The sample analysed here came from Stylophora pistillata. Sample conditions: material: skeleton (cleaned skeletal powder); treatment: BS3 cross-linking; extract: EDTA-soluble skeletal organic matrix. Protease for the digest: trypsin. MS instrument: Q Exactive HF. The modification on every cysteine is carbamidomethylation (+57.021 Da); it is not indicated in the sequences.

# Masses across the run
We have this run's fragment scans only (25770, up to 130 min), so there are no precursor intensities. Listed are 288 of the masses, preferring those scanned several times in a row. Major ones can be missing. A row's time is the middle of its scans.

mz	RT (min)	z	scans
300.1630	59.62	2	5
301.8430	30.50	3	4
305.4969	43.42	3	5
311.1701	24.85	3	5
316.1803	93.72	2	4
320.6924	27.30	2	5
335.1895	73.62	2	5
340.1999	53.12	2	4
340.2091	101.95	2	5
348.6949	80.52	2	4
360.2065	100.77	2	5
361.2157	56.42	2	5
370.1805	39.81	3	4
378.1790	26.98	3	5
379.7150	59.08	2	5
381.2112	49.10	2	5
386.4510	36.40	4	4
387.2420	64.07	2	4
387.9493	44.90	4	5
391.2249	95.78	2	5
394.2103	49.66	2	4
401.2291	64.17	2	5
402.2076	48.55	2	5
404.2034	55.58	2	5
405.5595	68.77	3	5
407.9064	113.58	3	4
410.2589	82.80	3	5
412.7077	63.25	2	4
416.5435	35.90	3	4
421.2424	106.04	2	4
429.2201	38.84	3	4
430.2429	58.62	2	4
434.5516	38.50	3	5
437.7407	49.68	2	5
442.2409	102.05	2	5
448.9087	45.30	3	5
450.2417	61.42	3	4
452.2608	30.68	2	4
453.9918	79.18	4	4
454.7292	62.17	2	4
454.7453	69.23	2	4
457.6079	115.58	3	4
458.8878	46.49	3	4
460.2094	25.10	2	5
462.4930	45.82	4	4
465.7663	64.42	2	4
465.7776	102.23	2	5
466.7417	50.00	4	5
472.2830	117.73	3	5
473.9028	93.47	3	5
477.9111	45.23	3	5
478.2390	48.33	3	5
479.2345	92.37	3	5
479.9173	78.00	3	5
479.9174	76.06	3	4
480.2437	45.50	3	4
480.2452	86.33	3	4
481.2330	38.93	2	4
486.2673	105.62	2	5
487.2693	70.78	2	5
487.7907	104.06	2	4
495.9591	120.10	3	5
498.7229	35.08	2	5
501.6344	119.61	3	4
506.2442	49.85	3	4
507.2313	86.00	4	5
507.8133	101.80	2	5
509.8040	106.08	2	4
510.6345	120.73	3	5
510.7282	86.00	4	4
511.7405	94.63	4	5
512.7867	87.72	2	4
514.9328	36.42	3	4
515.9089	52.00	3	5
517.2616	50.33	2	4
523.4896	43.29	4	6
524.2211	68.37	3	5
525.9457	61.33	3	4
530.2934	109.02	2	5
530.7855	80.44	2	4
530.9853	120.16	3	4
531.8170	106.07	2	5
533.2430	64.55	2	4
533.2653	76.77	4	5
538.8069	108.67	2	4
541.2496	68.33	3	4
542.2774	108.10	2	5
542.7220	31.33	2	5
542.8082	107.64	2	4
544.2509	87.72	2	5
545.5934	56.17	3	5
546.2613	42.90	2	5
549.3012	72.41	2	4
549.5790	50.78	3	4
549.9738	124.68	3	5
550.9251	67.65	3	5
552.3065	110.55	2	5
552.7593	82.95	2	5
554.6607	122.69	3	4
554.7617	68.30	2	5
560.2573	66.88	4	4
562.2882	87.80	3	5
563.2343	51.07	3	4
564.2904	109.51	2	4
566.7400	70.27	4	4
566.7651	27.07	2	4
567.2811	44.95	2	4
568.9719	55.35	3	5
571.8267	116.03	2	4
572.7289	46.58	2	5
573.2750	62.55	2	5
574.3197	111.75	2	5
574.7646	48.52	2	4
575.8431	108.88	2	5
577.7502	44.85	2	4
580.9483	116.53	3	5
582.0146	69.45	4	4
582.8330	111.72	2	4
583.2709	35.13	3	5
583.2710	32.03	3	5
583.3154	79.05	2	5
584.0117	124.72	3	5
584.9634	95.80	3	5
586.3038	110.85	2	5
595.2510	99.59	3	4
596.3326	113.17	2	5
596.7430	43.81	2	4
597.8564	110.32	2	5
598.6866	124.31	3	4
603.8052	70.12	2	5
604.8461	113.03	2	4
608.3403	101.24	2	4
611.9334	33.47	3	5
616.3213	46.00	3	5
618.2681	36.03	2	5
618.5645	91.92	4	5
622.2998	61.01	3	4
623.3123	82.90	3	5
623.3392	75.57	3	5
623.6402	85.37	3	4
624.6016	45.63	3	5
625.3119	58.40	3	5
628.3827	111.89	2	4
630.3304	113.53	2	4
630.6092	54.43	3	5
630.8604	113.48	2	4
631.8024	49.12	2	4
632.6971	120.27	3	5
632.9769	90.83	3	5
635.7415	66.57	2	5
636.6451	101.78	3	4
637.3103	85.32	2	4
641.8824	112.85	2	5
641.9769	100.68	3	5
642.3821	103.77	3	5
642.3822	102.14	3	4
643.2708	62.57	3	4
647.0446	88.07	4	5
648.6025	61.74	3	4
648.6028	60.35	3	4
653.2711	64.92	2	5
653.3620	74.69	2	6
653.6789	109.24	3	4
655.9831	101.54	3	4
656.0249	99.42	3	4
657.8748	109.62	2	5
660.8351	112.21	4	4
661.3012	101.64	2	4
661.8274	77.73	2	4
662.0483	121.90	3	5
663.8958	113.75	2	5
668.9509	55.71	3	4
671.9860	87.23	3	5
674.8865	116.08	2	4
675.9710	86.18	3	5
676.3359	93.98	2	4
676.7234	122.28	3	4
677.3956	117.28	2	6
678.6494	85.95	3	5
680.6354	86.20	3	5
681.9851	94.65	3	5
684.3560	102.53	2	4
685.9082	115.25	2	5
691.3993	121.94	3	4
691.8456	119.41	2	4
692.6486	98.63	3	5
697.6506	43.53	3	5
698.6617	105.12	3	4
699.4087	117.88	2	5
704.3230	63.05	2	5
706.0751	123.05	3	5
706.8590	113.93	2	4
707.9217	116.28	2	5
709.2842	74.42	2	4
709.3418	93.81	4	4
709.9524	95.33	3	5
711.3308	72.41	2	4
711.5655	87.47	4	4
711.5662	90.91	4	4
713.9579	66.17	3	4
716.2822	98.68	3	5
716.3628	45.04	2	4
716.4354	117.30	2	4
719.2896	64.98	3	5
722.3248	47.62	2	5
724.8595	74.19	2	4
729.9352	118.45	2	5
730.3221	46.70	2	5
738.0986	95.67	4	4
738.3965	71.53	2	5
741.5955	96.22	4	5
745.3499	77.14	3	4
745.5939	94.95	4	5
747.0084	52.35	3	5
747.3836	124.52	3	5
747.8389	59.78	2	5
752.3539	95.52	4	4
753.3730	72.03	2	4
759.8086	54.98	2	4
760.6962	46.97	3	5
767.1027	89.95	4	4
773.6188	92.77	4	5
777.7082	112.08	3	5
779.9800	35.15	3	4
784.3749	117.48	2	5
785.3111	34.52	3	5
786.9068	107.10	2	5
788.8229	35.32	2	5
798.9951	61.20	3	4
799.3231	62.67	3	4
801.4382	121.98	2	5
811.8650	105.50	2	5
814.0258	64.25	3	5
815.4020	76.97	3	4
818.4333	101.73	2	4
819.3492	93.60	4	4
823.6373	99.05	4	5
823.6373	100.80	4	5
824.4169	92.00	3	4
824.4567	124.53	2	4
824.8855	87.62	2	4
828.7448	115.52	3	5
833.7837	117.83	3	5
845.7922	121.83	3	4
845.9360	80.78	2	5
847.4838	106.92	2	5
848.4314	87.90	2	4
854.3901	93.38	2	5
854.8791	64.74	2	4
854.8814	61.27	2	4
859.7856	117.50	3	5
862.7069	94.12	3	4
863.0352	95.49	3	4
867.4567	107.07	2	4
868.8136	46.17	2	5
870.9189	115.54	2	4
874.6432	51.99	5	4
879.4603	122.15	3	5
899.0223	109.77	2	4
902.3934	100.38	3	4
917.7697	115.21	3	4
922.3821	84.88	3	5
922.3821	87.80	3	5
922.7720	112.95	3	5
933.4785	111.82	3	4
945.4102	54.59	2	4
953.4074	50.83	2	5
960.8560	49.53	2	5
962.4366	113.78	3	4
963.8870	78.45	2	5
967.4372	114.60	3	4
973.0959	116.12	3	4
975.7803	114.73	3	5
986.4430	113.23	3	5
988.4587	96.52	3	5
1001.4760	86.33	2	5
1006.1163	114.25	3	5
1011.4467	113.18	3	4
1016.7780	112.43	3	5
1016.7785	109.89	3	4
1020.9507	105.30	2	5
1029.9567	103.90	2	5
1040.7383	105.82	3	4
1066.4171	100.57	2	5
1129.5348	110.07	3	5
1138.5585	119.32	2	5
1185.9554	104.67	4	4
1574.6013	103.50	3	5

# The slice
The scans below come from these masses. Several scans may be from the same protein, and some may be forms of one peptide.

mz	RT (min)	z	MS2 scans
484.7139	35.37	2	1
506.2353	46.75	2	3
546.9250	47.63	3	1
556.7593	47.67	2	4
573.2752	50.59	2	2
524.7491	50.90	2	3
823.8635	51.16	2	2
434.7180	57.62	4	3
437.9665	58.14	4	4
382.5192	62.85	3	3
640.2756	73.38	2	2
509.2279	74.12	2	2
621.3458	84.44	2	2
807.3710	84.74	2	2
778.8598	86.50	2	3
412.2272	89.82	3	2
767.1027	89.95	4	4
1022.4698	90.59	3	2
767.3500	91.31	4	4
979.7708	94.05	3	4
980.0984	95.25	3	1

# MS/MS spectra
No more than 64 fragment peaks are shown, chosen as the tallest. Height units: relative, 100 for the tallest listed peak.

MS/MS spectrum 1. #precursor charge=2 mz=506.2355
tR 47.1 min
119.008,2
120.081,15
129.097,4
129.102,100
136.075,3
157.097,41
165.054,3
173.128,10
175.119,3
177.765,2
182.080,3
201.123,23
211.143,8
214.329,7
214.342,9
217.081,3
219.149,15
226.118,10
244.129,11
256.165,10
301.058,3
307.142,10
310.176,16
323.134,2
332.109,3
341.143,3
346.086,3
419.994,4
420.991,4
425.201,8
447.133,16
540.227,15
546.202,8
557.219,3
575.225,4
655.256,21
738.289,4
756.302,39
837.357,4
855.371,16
ID: GVVTDDDKY, 99%
Source protein: Uncharacterized protein (AWC38_SpisGene4534, A0A2B4SQ90)
Annotation: a2 129.102 | b2 157.097 | y6 756.302 | int. VT 201.123 | y5 655.256 | y2 310.176 | y7 855.371 | int. TDDD 447.133 | y4 540.227 | int. DK 244.129 | int. VT-CO 173.128 | b3 256.165 | y3 425.201 | y6-H2O 738.289 | y7-H2O 837.357 | imm(Y) 136.075 | int. DDD 346.086 | y1 182.080 | int. TD 217.081 | int. TDD 332.109

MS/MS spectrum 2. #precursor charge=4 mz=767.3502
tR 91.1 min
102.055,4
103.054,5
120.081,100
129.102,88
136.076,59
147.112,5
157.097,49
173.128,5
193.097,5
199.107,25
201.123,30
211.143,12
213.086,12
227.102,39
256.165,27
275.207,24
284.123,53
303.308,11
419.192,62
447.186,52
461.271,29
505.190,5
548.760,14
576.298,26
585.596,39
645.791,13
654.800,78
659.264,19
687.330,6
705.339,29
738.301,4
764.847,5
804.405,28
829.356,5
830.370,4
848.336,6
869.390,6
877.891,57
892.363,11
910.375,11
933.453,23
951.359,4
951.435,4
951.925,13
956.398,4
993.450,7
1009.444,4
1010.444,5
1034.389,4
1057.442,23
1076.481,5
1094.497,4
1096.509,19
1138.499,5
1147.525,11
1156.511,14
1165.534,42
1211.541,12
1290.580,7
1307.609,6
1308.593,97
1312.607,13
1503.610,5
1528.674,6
ID: GVVTDDDKYTAFPEGYPN[Deamidated]YEVEDGEKK, 99%
Source protein: Uncharacterized protein (AWC38_SpisGene4534, A0A2B4SQ90)
Annotation: imm(F) 120.081 | y11 1308.593 | a2 129.102 | y11++ 654.800 | imm(Y) 136.076 | y15++ 877.891 | int. PEG 284.123 | int. PEGY 447.186 | b2 157.097 | b11 1165.534 | y15+++ 585.596 | int. PE 227.102 | int. VT 201.123 | y4 461.271 | y6 705.339 | y7 804.405 | b3 256.165 | y5 576.298 | int. PE-CO 199.107 | y2 275.207 | y8 933.453 | y9 1096.509 | int. PEGYPN[Deamidated] 659.264 | y9++ 548.760 | b12 1312.607 | y11-H2O++ 645.791 | y10 1211.541 | int. PN[Deamidated] 213.086 | b11-H2O 1147.525 | b9 993.450 | y11-H2O 1290.580 | y13 1528.674 | y6-H2O 687.330 | y1 147.112 | int. VT-CO 173.128 | y13++ 764.847 | int. PN[Deamidated]YE 505.190 | y14++ 829.356 | b10-H2O 1076.481 | b10 1094.497 | imm(E) 102.055

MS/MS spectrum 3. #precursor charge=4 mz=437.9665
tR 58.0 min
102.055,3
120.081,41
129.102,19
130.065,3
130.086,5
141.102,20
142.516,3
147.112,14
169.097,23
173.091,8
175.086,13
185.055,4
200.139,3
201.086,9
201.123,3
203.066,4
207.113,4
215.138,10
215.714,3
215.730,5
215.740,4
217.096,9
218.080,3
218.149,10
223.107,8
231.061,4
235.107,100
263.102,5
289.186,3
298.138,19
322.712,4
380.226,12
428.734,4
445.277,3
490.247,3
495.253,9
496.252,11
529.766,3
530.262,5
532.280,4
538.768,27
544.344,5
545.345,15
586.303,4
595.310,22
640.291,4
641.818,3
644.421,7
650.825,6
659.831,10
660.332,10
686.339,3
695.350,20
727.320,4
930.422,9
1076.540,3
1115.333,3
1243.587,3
ID: DFPAEISDDDRKAAAK, 99%
Source protein: Uncharacterized protein (AWC38_SpisGene4534, A0A2B4SQ90)
Annotation: a2 235.107 | imm(F) 120.081 | y10++ 538.768 | int. PA 169.097 | y11++ 595.310 | int. PA-CO 141.102 | y13++ 695.350 | int. PAE 298.138 | y1-H2O 129.102 | y1 147.112 | y7++ 380.226 | y14+++ 496.252 | y12++ isotope 660.332 | y12++ 659.831 | y2 218.149 | int. AE 201.086 | y9++ 495.253 | int. AE-CO 173.091 | y6 644.421 | y12-H2O++ 650.825 | b2 263.102 | y1-NH3 130.086 | y11-H2O++ 586.303 | int. SD-H2O 185.055 | int. SD 203.066 | y6++ 322.712 | int. DD 231.061 | y8-H2O++ 428.734 | y2-NH3 201.123 | y3 289.186 | y2-H2O 200.139 | y13-H2O++ 686.339 | imm(E) 102.055 | y10-H2O++ 529.766

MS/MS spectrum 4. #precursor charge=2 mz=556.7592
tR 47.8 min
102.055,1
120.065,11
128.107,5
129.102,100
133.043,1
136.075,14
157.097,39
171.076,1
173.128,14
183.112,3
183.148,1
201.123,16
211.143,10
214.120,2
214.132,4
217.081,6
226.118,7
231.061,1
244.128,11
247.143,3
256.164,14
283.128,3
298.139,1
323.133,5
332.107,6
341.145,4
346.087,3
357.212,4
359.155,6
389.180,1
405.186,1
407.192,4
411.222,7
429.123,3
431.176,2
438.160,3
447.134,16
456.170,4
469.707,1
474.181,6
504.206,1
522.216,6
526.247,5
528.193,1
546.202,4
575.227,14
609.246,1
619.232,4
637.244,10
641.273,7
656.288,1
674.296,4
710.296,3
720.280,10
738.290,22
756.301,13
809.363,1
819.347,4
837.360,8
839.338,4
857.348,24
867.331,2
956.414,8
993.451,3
Compared with scan 1, this peptide measures about 101.05 Da heavier. Recurring here: scan 1's b2 and b3. Moved by the same mass: scan 1's y1 to 283.128 (y2 here), y2 to 411.222 (y3 here), y3 to 526.247 (y4 here), y4 to 641.273 (y5 here), y5 to 756.301 (y6 here).
ID: GVVTDDDKYT, 99%
Source protein: Uncharacterized protein (AWC38_SpisGene4534, A0A2B4SQ90)
Annotation: a2 129.102 | b2 157.097 | y7 857.348 | y6-H2O 738.290 | int. TDDD 447.134 | int. VT 201.123 | imm(Y) 136.075 | int. VT-CO 173.128 | b3 256.164 | y6 756.301 | int. DK 244.128 | y1 120.065 | y8 956.414 | y5 641.273 | y3 411.222 | int. DDDK 474.181 | int. TD 217.081 | int. TDD 332.107 | int. DDKY 522.216 | int. DDK 359.155 | y4 526.247 | int. DKY 407.192 | y7-H2O 839.338 | b4 357.212 | b9 993.451 | y2 283.128 | int. VT-H2O 183.112 | int. DDD 346.087 | int. VTDD 431.176 | y8-H2O++ 469.707 | y1-H2O 102.055 | int. DD 231.061

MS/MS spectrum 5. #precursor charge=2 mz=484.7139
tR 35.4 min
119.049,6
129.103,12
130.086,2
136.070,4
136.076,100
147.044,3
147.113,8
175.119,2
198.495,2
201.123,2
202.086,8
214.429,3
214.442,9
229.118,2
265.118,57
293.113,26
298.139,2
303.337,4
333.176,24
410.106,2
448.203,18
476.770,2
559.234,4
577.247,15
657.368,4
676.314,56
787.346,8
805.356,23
ID: YEVEDGEK, 99%
Source protein: Uncharacterized protein (AWC38_SpisGene4534, A0A2B4SQ90)
Annotation: imm(Y) 136.076 | a2 265.118 | y6 676.314 | b2 293.113 | y3 333.176 | y7 805.356 | y4 448.203 | y5 577.247 | y1-H2O 129.103 | y7-H2O 787.346 | y1 147.113 | y5-H2O 559.234 | int. EV 229.118 | y1-NH3 130.086 | int. EV-CO 201.123

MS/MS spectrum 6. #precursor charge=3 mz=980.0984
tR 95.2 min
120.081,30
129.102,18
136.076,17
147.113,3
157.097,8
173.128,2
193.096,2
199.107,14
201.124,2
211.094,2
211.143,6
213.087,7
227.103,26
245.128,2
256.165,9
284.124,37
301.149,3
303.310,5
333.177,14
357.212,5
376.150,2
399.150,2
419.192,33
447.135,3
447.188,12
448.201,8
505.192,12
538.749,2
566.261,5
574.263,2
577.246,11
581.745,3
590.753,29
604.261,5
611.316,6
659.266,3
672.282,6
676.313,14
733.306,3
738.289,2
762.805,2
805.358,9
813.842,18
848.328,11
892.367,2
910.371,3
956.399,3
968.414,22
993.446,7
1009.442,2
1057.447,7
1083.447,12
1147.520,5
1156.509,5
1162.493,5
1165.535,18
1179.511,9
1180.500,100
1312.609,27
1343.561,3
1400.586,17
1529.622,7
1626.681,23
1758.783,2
Against scan 2, the neutral mass is about 128.10 Da lighter. Recurring here: that scan's b2, b3, b9, b11, b12 and y1. Moved by the same mass: scan 2's y4 to 333.177 (y3 here), y5 to 448.201 (y4 here), y6 to 577.246 (y5 here), y7 to 676.313 (y6 here), y8 to 805.358 (y7 here).
ID: GVVTDDDKYTAFPEGYPN[Deamidated]YEVEDGEK, 99%
Source protein: Uncharacterized protein (AWC38_SpisGene4534, A0A2B4SQ90)
Annotation: y10 1180.500 | int. PEG 284.124 | imm(F) 120.081 | y10++ 590.753 | b12 1312.609 | int. PE 227.103 | y14 1626.681 | y8 968.414 | b11 1165.535 | a2 129.102 | y14++ 813.842 | y12 1400.586 | imm(Y) 136.076 | y6 676.313 | int. PE-CO 199.107 | y3 333.177 | y9 1083.447 | int. PN[Deamidated]YE 505.192 | int. PEGY 447.188 | y5 577.246 | y7 805.358 | b3 256.165 | y4 448.201 | b2 157.097 | b9 993.446 | y13 1529.622 | int. PN[Deamidated] 213.087 | y11++ 672.282 | b11-H2O 1147.520 | y10-H2O 1162.493 | int. PN[Deamidated]YEV 604.261 | b4 357.212 | y1 147.113 | int. PEGYPN[Deamidated] 659.266 | int. PN[Deamidated]YEVE 733.306 | int. TDDD 447.135 | y10-H2O++ 581.745 | y11 1343.561 | int. YPN[Deamidated] 376.150 | b16 1758.783 | int. FP 245.128 | int. VT 201.124 | b11-H2O++ 574.263 | int. VT-CO 173.128 | b10-H2O++ 538.749

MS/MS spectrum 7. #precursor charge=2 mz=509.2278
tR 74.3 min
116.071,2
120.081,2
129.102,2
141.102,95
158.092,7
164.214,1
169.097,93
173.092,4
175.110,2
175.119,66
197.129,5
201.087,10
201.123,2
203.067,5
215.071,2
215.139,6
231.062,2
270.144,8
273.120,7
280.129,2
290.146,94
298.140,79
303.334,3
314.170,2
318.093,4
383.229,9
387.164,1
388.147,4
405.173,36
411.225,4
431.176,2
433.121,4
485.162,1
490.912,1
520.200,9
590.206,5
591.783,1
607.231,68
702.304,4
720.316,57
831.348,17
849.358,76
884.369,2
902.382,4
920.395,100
ID: PAEISDDDR, 99%
Source protein: Uncharacterized protein (AWC38_SpisGene4534, A0A2B4SQ90)
Annotation: y8 920.395 | a2 141.102 | y2 290.146 | b2 169.097 | b3 298.140 | y7 849.358 | y5 607.231 | y1 175.119 | y6 720.316 | y3 405.173 | y7-H2O 831.348 | int. AE 201.087 | a4 383.229 | y4 520.200 | a3 270.144 | y1-NH3 158.092 | y2-NH3 273.120 | int. SD 203.067 | y5-NH3 590.206 | y6-H2O 702.304 | y8-H2O 902.382 | b4 411.225 | int. SDDD 433.121 | int. SDD 318.093 | int. AE-CO 173.092 | y3-NH3 388.147 | int. DD 231.062 | int. IS 201.123 | int. AEI 314.170 | b3-H2O 280.129 | int. ISDD 431.176 | y3-H2O 387.164

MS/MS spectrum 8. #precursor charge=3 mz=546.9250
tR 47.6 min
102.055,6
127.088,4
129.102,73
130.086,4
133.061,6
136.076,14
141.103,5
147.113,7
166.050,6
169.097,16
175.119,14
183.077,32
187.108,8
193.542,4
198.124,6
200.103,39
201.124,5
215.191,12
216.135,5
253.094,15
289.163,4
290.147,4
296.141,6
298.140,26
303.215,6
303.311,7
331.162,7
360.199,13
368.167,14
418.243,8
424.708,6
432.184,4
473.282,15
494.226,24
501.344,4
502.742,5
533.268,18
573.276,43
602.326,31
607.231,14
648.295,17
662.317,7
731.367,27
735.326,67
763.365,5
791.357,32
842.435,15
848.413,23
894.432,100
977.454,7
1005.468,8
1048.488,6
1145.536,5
ID: not identified

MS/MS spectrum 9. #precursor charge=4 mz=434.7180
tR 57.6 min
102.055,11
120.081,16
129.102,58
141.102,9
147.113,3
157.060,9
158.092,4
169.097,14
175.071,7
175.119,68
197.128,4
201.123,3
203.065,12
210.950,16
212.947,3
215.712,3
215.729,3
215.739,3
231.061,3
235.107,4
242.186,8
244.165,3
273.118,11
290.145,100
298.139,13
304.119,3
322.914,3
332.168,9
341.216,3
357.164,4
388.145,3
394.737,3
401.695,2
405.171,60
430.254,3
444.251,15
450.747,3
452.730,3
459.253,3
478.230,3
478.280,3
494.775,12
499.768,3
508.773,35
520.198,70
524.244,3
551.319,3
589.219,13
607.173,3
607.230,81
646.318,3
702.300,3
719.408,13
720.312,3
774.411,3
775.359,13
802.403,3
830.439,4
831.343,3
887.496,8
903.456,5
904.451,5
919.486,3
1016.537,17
Compared with scan 7, this peptide measures about 718.40 Da heavier. Recurring here: scan 7's y1, y2, y3, y4, y5 and y6. Moved by the same mass: scan 7's b2 to 887.496 (b8 here), b3 to 1016.537 (b9 here).
ID: IKSKDFPAEISDDDR, 98%
Source protein: Uncharacterized protein (AWC38_SpisGene4534, A0A2B4SQ90)
Annotation: y2 290.145 | y5 607.230 | y4 520.198 | y1 175.119 | y3 405.171 | b9++ 508.773 | b9 1016.537 | imm(F) 120.081 | b8++ 444.251 | int. PA 169.097 | b6 719.408 | int. PAE 298.139 | y5-H2O 589.219 | int. SD 203.065 | imm(E) 102.055 | y2-NH3 273.118 | int. PA-CO 141.102 | b8 887.496 | b2 242.186 | int. SD-CO 175.071 | y1-NH3 158.092 | int. SKDF 478.230 | y5++ 304.119 | y3-NH3 388.145 | b9-H2O++ 499.768 | int. DD 231.061 | y6-H2O 702.300 | int. KSKD 459.253 | y7-H2O 831.343 | int. IS 201.123 | y6 720.312

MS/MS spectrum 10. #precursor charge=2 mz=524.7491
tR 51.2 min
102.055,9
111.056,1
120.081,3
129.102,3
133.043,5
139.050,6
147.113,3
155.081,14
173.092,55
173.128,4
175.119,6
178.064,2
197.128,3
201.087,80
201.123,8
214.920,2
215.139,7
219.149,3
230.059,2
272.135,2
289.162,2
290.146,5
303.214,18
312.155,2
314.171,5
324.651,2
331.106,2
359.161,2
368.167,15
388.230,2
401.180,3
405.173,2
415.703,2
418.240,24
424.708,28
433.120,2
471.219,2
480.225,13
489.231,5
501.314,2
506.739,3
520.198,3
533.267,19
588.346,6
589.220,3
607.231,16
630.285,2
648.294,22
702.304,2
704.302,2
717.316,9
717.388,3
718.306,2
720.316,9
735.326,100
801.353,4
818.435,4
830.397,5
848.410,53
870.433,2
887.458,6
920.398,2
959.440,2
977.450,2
ID: AEISDDDRK, 99%
Source protein: Uncharacterized protein (AWC38_SpisGene4534, A0A2B4SQ90)
Annotation: y6 735.326 | b2 201.087 | a2 173.092 | y7 848.410 | y7++ 424.708 | y3 418.240 | y5 648.294 | y4 533.267 | y2 303.214 | y6++ 368.167 | y8-H2O++ 480.225 | y6-H2O 717.316 | imm(E) 102.055 | int. IS 201.123 | b3 314.171 | y8++ 489.231 | y7-H2O 830.397 | int. IS-CO 173.128 | y1-H2O 129.102 | y1 147.113 | y6-NH3 718.306 | y5-H2O 630.285 | int. SDDD 433.120 | y7-H2O++ 415.703 | y8 977.450 | y8-H2O 959.440 | y6-H2O++ 359.161 | int. DR 272.135 | y5++ 324.651

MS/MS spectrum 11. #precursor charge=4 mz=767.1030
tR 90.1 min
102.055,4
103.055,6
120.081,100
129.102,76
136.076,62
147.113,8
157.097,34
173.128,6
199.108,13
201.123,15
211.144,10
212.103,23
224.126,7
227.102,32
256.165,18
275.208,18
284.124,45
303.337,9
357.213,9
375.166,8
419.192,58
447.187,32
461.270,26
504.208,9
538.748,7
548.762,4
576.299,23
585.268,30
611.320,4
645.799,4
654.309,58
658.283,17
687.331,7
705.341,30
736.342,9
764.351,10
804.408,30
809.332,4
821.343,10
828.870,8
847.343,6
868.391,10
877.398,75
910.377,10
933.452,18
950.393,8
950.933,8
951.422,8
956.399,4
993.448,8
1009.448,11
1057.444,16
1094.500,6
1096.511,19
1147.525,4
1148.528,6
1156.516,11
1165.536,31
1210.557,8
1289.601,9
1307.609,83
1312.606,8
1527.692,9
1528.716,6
Relative to scan 2, this peptide measures about 0.99 Da lighter. Recurring here: scan 2's y2, y4, y5, y6, y7, y8, y9 and y9++. Shifted by that mass, divided by the ion's charge: that scan's y10 to 1210.557, y11 to 1307.609, y11++ to 654.309, y13 to 1527.692, y13++ to 764.351.
ID: GVVTDDDKYTAFPEGYPNYEVEDGEKK, 99%
Source protein: Uncharacterized protein (AWC38_SpisGene4534, A0A2B4SQ90)
Annotation: imm(F) 120.081 | y11 1307.609 | a2 129.102 | y15++ 877.398 | imm(Y) 136.076 | y11++ 654.309 | int. PEG 284.124 | b2 157.097 | int. PEGY 447.187 | int. PE 227.102 | b11 1165.536 | y7 804.408 | y15+++ 585.268 | y6 705.341 | y4 461.270 | y5 576.299 | int. PN 212.103 | y9 1096.511 | y2 275.208 | b3 256.165 | y8 933.452 | int. PEGYPN 658.283 | int. VT 201.123 | int. PE-CO 199.108 | y15-H2O++ 868.391 | y13++ 764.351 | b4 357.213 | y11-H2O 1289.601 | int. PNYE 504.208 | y13 1527.692 | y16++ 950.933 | y10 1210.557 | b12 1312.606 | y14++ 828.870 | y1 147.113 | b9 993.448 | int. YPN 375.166 | b10-H2O++ 538.748 | y6-H2O 687.331 | int. VT-CO 173.128 | b10 1094.500 | y11-NH3++ 645.799 | b11-H2O 1147.525 | y9++ 548.762 | imm(E) 102.055

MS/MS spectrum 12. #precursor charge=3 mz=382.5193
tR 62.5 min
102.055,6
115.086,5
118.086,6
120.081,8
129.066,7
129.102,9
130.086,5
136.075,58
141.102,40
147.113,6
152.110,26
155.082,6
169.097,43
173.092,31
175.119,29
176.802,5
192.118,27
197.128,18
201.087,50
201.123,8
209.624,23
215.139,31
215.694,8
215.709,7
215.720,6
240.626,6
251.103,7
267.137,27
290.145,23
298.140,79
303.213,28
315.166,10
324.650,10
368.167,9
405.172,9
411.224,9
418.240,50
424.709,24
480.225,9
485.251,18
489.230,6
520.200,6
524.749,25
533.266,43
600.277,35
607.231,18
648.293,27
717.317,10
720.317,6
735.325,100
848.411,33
Against scan 10, the neutral mass is about 97.05 Da heavier. Recurring here: scan 10's y4, y5, y5++, y6, y6++, y7, y7++ and y8++. Shifted by that mass: that scan's b2 to 298.140 (b3 here), b3 to 411.224 (b4 here).
ID: PAEISDDDRK, 99%
Source protein: Uncharacterized protein (AWC38_SpisGene4534, A0A2B4SQ90)
Annotation: y6 735.325 | b3 298.140 | y3 418.240 | int. AE 201.087 | b2 169.097 | y4 533.266 | a2 141.102 | y7 848.411 | int. AE-CO 173.092 | y2 303.213 | y4++ 267.137 | y5 648.293 | y2++ 152.110 | y9++ 524.749 | y7++ 424.709 | y3++ 209.624 | y6-H2O 717.317 | y5++ 324.650 | y1-H2O 129.102 | b4 411.224 | y6++ 368.167 | y8-H2O++ 480.225 | int. IS 201.123 | y8++ 489.230 | y1 147.113 | imm(E) 102.055 | y1-NH3 130.086

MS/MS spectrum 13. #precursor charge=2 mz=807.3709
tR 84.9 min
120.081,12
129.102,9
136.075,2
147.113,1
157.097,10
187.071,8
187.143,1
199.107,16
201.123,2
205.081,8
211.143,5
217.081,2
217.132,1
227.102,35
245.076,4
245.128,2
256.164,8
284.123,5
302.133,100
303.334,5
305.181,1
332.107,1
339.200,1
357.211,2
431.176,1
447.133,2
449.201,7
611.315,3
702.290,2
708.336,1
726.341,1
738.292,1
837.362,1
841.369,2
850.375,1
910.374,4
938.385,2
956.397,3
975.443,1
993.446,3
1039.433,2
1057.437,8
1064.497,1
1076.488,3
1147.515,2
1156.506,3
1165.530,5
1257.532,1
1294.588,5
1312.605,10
Compared with scan 4, this peptide measures about 501.22 Da heavier. Shared peaks include scan 4's b2, b3, b4 and b9. Moved by the same mass: scan 4's y6 to 1257.532 (y11 here).
ID: GVVTDDDKYTAFPEG, 99%
Source protein: Uncharacterized protein (AWC38_SpisGene4534, A0A2B4SQ90)
Annotation: y3 302.133 | int. PE 227.102 | int. PE-CO 199.107 | imm(F) 120.081 | b12 1312.605 | b2 157.097 | a2 129.102 | y2-H2O 187.071 | b3 256.164 | y2 205.081 | y4 449.201 | b11 1165.530 | y3-H2O 284.123 | b12-H2O 1294.588 | b9 993.446 | b10-H2O 1076.488 | int. TD 217.081 | b4 357.211 | imm(Y) 136.075 | int. TDDD 447.133 | b7 702.290 | b11-H2O 1147.515 | int. FP 245.128 | int. VT 201.123 | int. FP-CO 217.132 | y11 1257.532 | b9-H2O 975.443 | int. VTDD 431.176 | b4-H2O 339.200 | int. TDD 332.107

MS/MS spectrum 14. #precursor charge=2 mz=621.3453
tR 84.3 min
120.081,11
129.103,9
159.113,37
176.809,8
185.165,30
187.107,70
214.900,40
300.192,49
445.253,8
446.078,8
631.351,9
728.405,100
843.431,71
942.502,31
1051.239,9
ID: SVLVDPSVNVGR, 99%
Source protein: Uncharacterized protein (AWC38_SpisGene4534, A0A2B4SQ90)
Annotation: y7 728.405 | y8 843.431 | b2 187.107 | b3 300.192 | a2 159.113 | y9 942.502 | y6 631.351 | y4 445.253

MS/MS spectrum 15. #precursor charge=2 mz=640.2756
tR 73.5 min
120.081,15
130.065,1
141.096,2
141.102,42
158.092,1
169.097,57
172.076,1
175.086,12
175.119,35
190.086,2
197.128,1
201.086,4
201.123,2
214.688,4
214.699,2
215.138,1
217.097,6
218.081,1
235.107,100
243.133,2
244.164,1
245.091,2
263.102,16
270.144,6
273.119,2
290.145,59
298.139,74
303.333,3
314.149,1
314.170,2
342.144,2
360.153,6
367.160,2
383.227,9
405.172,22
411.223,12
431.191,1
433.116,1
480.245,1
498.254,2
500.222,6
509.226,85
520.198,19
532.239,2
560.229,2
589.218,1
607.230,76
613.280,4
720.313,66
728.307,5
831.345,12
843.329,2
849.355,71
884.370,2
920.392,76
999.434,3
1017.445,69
Relative to scan 7, this peptide measures about 262.10 Da heavier. Shared peaks include that scan's y1, y2, y3, y4, y5, y6, y7 and y8. Shifted by that mass: scan 7's b2 to 431.191 (b4 here), b3 to 560.229 (b5 here).
ID: DFPAEISDDDR, 99%
Source protein: Uncharacterized protein (AWC38_SpisGene4534, A0A2B4SQ90)
Annotation: a2 235.107 | y9++ 509.226 | y8 920.392 | y5 607.230 | int. PAE 298.139 | y7 849.355 | y9 1017.445 | y6 720.313 | y2 290.145 | int. PA 169.097 | int. PA-CO 141.102 | y1 175.119 | y3 405.172 | y4 520.198 | b2 263.102 | imm(F) 120.081 | y7-H2O 831.345 | int. PAEI 411.223 | b3 360.153 | y9-H2O++ 500.222 | int. AE 201.086 | int. PAEISD 613.280 | y9-H2O 999.434 | b2-H2O 245.091 | b5 560.229 | int. AEI 314.170 | int. PAEIS 498.254 | int. EI 243.133 | y2-NH3 273.119 | b3-H2O 342.144 | int. IS 201.123 | a5 532.239 | b4 431.191 | int. EI-CO 215.138 | y5-H2O 589.218 | int. SDDD 433.116 | y1-NH3 158.092

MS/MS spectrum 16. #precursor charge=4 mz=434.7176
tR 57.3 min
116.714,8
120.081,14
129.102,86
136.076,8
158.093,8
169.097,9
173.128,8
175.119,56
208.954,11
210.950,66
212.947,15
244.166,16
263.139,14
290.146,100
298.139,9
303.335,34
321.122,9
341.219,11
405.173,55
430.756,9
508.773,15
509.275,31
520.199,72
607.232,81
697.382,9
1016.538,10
Same precursor as scan 9 and at about the same time. The peaks in common include that scan's b9, b9++, y1, y2, y3, y4 and y5.
ID: IKSKDFPAEISDDDR, 90%
Source protein: Uncharacterized protein (AWC38_SpisGene4534, A0A2B4SQ90)
Annotation: y2 290.146 | y5 607.232 | y4 520.199 | y1 175.119 | y3 405.173 | b9++ 508.773 | imm(F) 120.081 | b9 1016.538 | int. PAE 298.139 | int. PA 169.097 | y1-NH3 158.093

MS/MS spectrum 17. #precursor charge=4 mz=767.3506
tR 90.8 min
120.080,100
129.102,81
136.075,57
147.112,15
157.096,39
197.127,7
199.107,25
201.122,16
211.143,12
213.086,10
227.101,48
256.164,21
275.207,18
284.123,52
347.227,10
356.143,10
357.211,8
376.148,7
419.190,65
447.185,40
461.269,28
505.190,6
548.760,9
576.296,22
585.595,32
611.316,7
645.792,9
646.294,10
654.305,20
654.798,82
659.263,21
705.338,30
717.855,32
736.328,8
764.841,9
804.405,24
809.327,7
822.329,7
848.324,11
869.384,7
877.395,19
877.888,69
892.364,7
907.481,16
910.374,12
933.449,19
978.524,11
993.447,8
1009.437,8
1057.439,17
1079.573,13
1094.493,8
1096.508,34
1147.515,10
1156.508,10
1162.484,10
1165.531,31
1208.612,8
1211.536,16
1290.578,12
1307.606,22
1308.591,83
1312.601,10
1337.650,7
The same precursor as scan 2 and at about the same time. Recurring here: that scan's y9, y9++, y10, y11, y11++, y13++, y15++ and y15+++.
ID: GVVTDDDKYTAFPEGYPN[Deamidated]YEVEDGEKK, 99%
Source protein: Uncharacterized protein (AWC38_SpisGene4534, A0A2B4SQ90)
Annotation: imm(F) 120.080 | y11 1308.591 | y11++ 654.798 | a2 129.102 | y15++ 877.888 | imm(Y) 136.075 | int. PEG 284.123 | int. PE 227.101 | int. PEGY 447.185 | b2 157.096 | y9 1096.508 | y15+++ 585.595 | b11 1165.531 | y6 705.338 | y4 461.269 | int. PE-CO 199.107 | y7 804.405 | y5 576.296 | b3 256.164 | int. PEGYPN[Deamidated] 659.263 | y8 933.449 | y2 275.207 | int. VT 201.122 | y10 1211.536 | y1 147.112 | y11-H2O 1290.578 | b12 1312.601 | int. PN[Deamidated] 213.086 | y11-H2O++ isotope 646.294 | b11-H2O 1147.515 | y11-H2O++ 645.792 | y13++ 764.841 | y9++ 548.760 | y12++ 736.328 | b9 993.447 | b4 357.211 | b10 1094.493 | int. YPN[Deamidated] 376.148 | int. PN[Deamidated]YE 505.190

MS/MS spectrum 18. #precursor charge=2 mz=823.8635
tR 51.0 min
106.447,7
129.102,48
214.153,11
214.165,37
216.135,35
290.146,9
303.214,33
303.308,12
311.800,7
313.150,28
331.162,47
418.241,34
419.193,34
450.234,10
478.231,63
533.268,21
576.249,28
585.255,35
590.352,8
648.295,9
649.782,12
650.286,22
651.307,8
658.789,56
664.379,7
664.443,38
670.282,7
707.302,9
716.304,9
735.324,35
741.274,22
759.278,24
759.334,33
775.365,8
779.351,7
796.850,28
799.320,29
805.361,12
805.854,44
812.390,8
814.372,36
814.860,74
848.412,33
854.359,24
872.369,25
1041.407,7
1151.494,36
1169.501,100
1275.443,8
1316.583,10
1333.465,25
Against scan 12, the neutral mass is about 501.18 Da heavier. Shared peaks include that scan's y2, y3, y4, y5, y6 and y7. Shifted by that mass: scan 12's b3 to 799.320 (b7 here).
ID: SKDFPAEISDDDRK and an aluminium ion in place of three protons (+23.958 Da), position not fixed by the fragments, 90%
Source protein: Uncharacterized protein (AWC38_SpisGene4534, A0A2B4SQ90)
Annotation: y10 1169.501 | p-H2O++ 814.860 | b4 478.231 | y11++ 658.789 | y1-H2O 129.102 | b3 331.162 | y10-H2O 1151.494 | y6 735.324 | b2 216.135 | y10++ 585.255 | y3 418.241 | y2 303.214 | y7 848.412 | b7 799.320 | b3-H2O 313.150 | y10-H2O++ 576.249 | y4 533.268 | y11-H2O++ 649.782 | a4 450.234 | y11 1316.583 | y12++ 716.304 | y12-H2O++ 707.302 | y5 648.295

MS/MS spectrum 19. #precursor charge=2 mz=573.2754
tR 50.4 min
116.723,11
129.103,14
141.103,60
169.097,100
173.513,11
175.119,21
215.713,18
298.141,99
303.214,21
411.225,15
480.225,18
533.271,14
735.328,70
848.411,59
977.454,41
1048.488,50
Same neutral mass as scan 12, in a different charge state, but 12 min earlier. Shared peaks include that scan's b2, b3, b4, y2, y4, y6 and y7.
ID: PAEISDDDRK, 99%
Source protein: Uncharacterized protein (AWC38_SpisGene4534, A0A2B4SQ90)
Annotation: b2 169.097 | b3 298.141 | y6 735.328 | a2 141.103 | y7 848.411 | y9 1048.488 | y8 977.454 | y2 303.214 | y8-H2O++ 480.225 | b4 411.225 | y4 533.271 | y1-H2O 129.103

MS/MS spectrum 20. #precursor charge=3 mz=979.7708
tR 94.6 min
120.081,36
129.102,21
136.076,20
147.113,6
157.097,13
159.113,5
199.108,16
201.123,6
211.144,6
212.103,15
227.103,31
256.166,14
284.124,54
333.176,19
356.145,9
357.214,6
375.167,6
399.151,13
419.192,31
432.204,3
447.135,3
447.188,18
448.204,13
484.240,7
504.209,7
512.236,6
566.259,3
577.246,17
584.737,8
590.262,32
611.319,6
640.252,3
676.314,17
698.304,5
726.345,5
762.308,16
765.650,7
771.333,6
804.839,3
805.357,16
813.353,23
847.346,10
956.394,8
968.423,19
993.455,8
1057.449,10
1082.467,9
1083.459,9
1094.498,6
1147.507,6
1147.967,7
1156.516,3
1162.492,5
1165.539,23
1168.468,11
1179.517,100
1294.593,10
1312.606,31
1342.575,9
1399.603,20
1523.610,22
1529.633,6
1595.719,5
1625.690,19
Relative to scan 6, this peptide measures about 0.98 Da lighter. Shared peaks include that scan's b12, y1, y3, y4, y5, y6, y7 and y8. Moved by the same mass, divided by the ion's charge: that scan's y9 to 1082.467, y10 to 1179.517, y10++ to 590.262, y11 to 1342.575, y12 to 1399.603.
ID: GVVTDDDKYTAFPEGYPNYEVEDGEK, 99%
Source protein: Uncharacterized protein (AWC38_SpisGene4534, A0A2B4SQ90)
Annotation: y10 1179.517 | int. PEG 284.124 | imm(F) 120.081 | y10++ 590.262 | b12 1312.606 | int. PE 227.103 | y14++ 813.353 | b11 1165.539 | a2 129.102 | y12 1399.603 | imm(Y) 136.076 | y14 1625.690 | y3 333.176 | y8 968.423 | int. PEGY 447.188 | y6 676.314 | y5 577.246 | int. PE-CO 199.108 | y7 805.357 | int. PN 212.103 | b3 256.166 | y4 448.204 | b2 157.097 | b12-H2O 1294.593 | y9 1082.467 | y11 1342.575 | b9 993.455 | int. PNYE 504.209 | int. VT 201.123 | y1 147.113 | b10 1094.498 | int. YPN 375.167 | b4 357.214 | y10-NH3 1162.492 | b15 1595.719 | y14-NH3++ 804.839 | int. TDDD 447.135

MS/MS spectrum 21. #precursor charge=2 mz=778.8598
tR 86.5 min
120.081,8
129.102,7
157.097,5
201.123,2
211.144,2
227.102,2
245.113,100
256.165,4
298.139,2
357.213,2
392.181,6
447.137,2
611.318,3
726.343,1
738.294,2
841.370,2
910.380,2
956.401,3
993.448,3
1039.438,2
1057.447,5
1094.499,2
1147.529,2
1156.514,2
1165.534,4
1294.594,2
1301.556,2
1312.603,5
Relative to scan 13, this peptide measures about 57.02 Da lighter. Recurring here: that scan's b2, b3, b4, b9, b11 and b12. Shifted by that mass: that scan's y3 to 245.113 (y2 here), y4 to 392.181 (y3 here).
ID: GVVTDDDKYTAFPE, 99%
Source protein: Uncharacterized protein (AWC38_SpisGene4534, A0A2B4SQ90)
Annotation: y2 245.113 | imm(F) 120.081 | a2 129.102 | y3 392.181 | b2 157.097 | b12 1312.603 | b11 1165.534 | b3 256.165 | b9 993.448 | b12-H2O 1294.594 | int. VT 201.123 | b11-H2O 1147.529 | b4 357.213 | b10 1094.499 | int. TDDD 447.137 | y11 1301.556 | y2-H2O 227.102

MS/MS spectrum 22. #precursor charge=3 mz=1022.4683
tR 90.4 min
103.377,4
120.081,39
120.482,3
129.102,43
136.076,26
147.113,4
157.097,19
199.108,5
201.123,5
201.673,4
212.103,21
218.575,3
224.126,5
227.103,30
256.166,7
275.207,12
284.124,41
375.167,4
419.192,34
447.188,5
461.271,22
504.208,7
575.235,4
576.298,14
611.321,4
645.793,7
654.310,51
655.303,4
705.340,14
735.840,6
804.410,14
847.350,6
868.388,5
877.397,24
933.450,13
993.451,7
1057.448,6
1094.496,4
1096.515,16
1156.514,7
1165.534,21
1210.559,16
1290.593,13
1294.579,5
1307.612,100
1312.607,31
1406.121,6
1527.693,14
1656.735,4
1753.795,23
Same neutral mass as scan 11, at another charge and at about the same time. The peaks in common include scan 11's y7, y8, y9, y10, y11, y11++, y13 and y15++.
ID: GVVTDDDKYTAFPEGYPNYEVEDGEKK, 99%
Source protein: Uncharacterized protein (AWC38_SpisGene4534, A0A2B4SQ90)
Annotation: y11 1307.612 | y11++ 654.310 | a2 129.102 | int. PEG 284.124 | imm(F) 120.081 | b12 1312.607 | int. PE 227.103 | imm(Y) 136.076 | y15++ 877.397 | y15 1753.795 | y4 461.271 | b11 1165.534 | int. PN 212.103 | b2 157.097 | y10 1210.559 | y9 1096.515 | y6 705.340 | y5 576.298 | y13 1527.693 | y7 804.410 | y11-NH3 1290.593 | y8 933.450 | y2 275.207 | int. PNYE 504.208 | b3 256.166 | y11-NH3++ 645.793 | b9 993.451 | y12++ 735.840 | int. VT 201.123 | int. PEGY 447.188 | int. PE-CO 199.108 | y15-H2O++ 868.388 | b10 1094.496 | y14 1656.735 | int. YPN 375.167 | y1 147.113

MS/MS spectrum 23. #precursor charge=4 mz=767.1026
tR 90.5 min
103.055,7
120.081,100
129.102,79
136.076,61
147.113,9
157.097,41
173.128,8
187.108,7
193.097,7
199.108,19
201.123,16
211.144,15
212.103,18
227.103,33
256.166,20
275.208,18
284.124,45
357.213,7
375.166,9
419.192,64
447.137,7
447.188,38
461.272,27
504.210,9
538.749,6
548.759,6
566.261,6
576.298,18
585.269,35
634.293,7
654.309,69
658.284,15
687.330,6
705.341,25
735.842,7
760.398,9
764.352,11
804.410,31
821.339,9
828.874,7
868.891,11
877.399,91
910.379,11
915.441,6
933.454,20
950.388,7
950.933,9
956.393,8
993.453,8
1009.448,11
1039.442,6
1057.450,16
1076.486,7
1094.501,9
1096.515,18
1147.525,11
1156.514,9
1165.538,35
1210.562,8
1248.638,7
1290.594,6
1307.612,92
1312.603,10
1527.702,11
Same precursor as scan 11 and at about the same time. The peaks in common include scan 11's y11, y11++, y13, y13++, y14++, y15++, y15+++ and y16++.
ID: GVVTDDDKYTAFPEGYPNYEVEDGEKK, 99%
Source protein: Uncharacterized protein (AWC38_SpisGene4534, A0A2B4SQ90)
Annotation: imm(F) 120.081 | y11 1307.612 | y15++ 877.399 | a2 129.102 | y11++ 654.309 | imm(Y) 136.076 | int. PEG 284.124 | b2 157.097 | int. PEGY 447.188 | b11 1165.538 | y15+++ 585.269 | int. PE 227.103 | y7 804.410 | y4 461.272 | y6 705.341 | y8 933.454 | b3 256.166 | int. PE-CO 199.108 | y5 576.298 | y9 1096.515 | int. PN 212.103 | y2 275.208 | int. VT 201.123 | int. PEGYPN 658.284 | y13 1527.702 | y13++ 764.352 | b11-H2O 1147.525 | y15-NH3++ 868.891 | b12 1312.603 | b10 1094.501 | y16++ 950.933 | int. YPN 375.166 | int. PNYE 504.210 | y1 147.113 | y10 1210.562 | int. VT-CO 173.128 | b9 993.453 | b4 357.213 | y14++ 828.874 | int. TDDD 447.137 | b10-H2O 1076.486 | y12++ 735.842 | y16+++ 634.293 | y9++ 548.759 | y6-H2O 687.330 | y11-NH3 1290.594 | y8-H2O 915.441 | b10-H2O++ 538.749

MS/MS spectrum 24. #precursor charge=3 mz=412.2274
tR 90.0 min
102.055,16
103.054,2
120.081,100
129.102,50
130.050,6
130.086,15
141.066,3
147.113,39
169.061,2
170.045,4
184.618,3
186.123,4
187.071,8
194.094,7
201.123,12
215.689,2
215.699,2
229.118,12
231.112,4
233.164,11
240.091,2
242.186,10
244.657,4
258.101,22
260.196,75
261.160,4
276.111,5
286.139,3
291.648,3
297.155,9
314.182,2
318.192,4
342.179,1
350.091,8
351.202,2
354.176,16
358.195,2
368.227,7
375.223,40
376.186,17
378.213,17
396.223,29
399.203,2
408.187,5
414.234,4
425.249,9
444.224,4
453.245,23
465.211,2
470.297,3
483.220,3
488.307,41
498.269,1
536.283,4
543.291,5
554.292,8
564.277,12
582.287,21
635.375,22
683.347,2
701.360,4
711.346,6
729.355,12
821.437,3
ID: EGKVGEFLDLK, 99%
Source protein: Uncharacterized protein (AWC38_SpisGene4534, A0A2B4SQ90)
Annotation: imm(F) 120.081 | y2 260.196 | y1-H2O 129.102 | y4 488.307 | y3 375.223 | y1 147.113 | b4-H2O 396.223 | b5-H2O 453.245 | y5 635.375 | b6-H2O 582.287 | int. FLD 376.186 | a1 102.055 | y1-NH3 130.086 | int. LD 229.118 | int. LD-CO 201.123 | b7-H2O 729.355 | int. FL-CO 233.164 | y2-H2O 242.186 | b3-H2O 297.155 | b2 187.071 | int. FL 261.160 | y4++ 244.657 | y5++ 318.192 | int. GK 186.123 | b4 414.234 | b6-H2O++ 291.648 | y7 821.437 | int. VGE 286.139 | y4-H2O 470.297 | y3-NH3 358.195 | b2-H2O 169.061

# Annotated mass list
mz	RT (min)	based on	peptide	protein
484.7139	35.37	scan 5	YEVEDGEK	Uncharacterized protein (A0A2B4SQ90)
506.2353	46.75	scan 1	GVVTDDDKY	Uncharacterized protein (A0A2B4SQ90)
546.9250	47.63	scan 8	unassigned	-
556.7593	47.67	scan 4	GVVTDDDKYT	Uncharacterized protein (A0A2B4SQ90)
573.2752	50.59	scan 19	PAEISDDDRK	Uncharacterized protein (A0A2B4SQ90)
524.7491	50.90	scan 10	AEISDDDRK	Uncharacterized protein (A0A2B4SQ90)
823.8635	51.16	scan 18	SKDFPAEISDDDRK with an aluminium ion in place of three protons (+23.958 Da); the site is not settled	Uncharacterized protein (A0A2B4SQ90)
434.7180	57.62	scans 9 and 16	IKSKDFPAEISDDDR	Uncharacterized protein (A0A2B4SQ90)
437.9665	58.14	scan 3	DFPAEISDDDRKAAAK	Uncharacterized protein (A0A2B4SQ90)
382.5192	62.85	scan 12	PAEISDDDRK	Uncharacterized protein (A0A2B4SQ90)
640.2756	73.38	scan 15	DFPAEISDDDR	Uncharacterized protein (A0A2B4SQ90)
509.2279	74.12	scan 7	PAEISDDDR	Uncharacterized protein (A0A2B4SQ90)
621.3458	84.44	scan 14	SVLVDPSVNVGR	Uncharacterized protein (A0A2B4SQ90)
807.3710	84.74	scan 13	GVVTDDDKYTAFPEG	Uncharacterized protein (A0A2B4SQ90)
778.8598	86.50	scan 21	GVVTDDDKYTAFPE	Uncharacterized protein (A0A2B4SQ90)
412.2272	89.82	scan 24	EGKVGEFLDLK	Uncharacterized protein (A0A2B4SQ90)
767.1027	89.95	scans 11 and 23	GVVTDDDKYTAFPEGYPNYEVEDGEKK	Uncharacterized protein (A0A2B4SQ90)
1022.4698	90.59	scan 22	GVVTDDDKYTAFPEGYPNYEVEDGEKK	Uncharacterized protein (A0A2B4SQ90)
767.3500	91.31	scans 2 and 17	GVVTDDDKYTAFPEGYPN[Deamidated]YEVEDGEKK	Uncharacterized protein (A0A2B4SQ90)
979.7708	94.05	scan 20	GVVTDDDKYTAFPEGYPNYEVEDGEK	Uncharacterized protein (A0A2B4SQ90)
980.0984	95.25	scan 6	GVVTDDDKYTAFPEGYPN[Deamidated]YEVEDGEK	Uncharacterized protein (A0A2B4SQ90)

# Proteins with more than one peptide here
- Scans 1, 2, 3, 4, 5, 6, 7, 9, 10, 11, 12, 13, 14, 15, 16, 17, 18, 19, 20, 21, 22, 23 and 24: 16 peptides of Uncharacterized protein (AWC38_SpisGene4534, A0A2B4SQ90). These scans cover residues 211-221, 224-243, 286-312 and 323-334 of its 363 residues.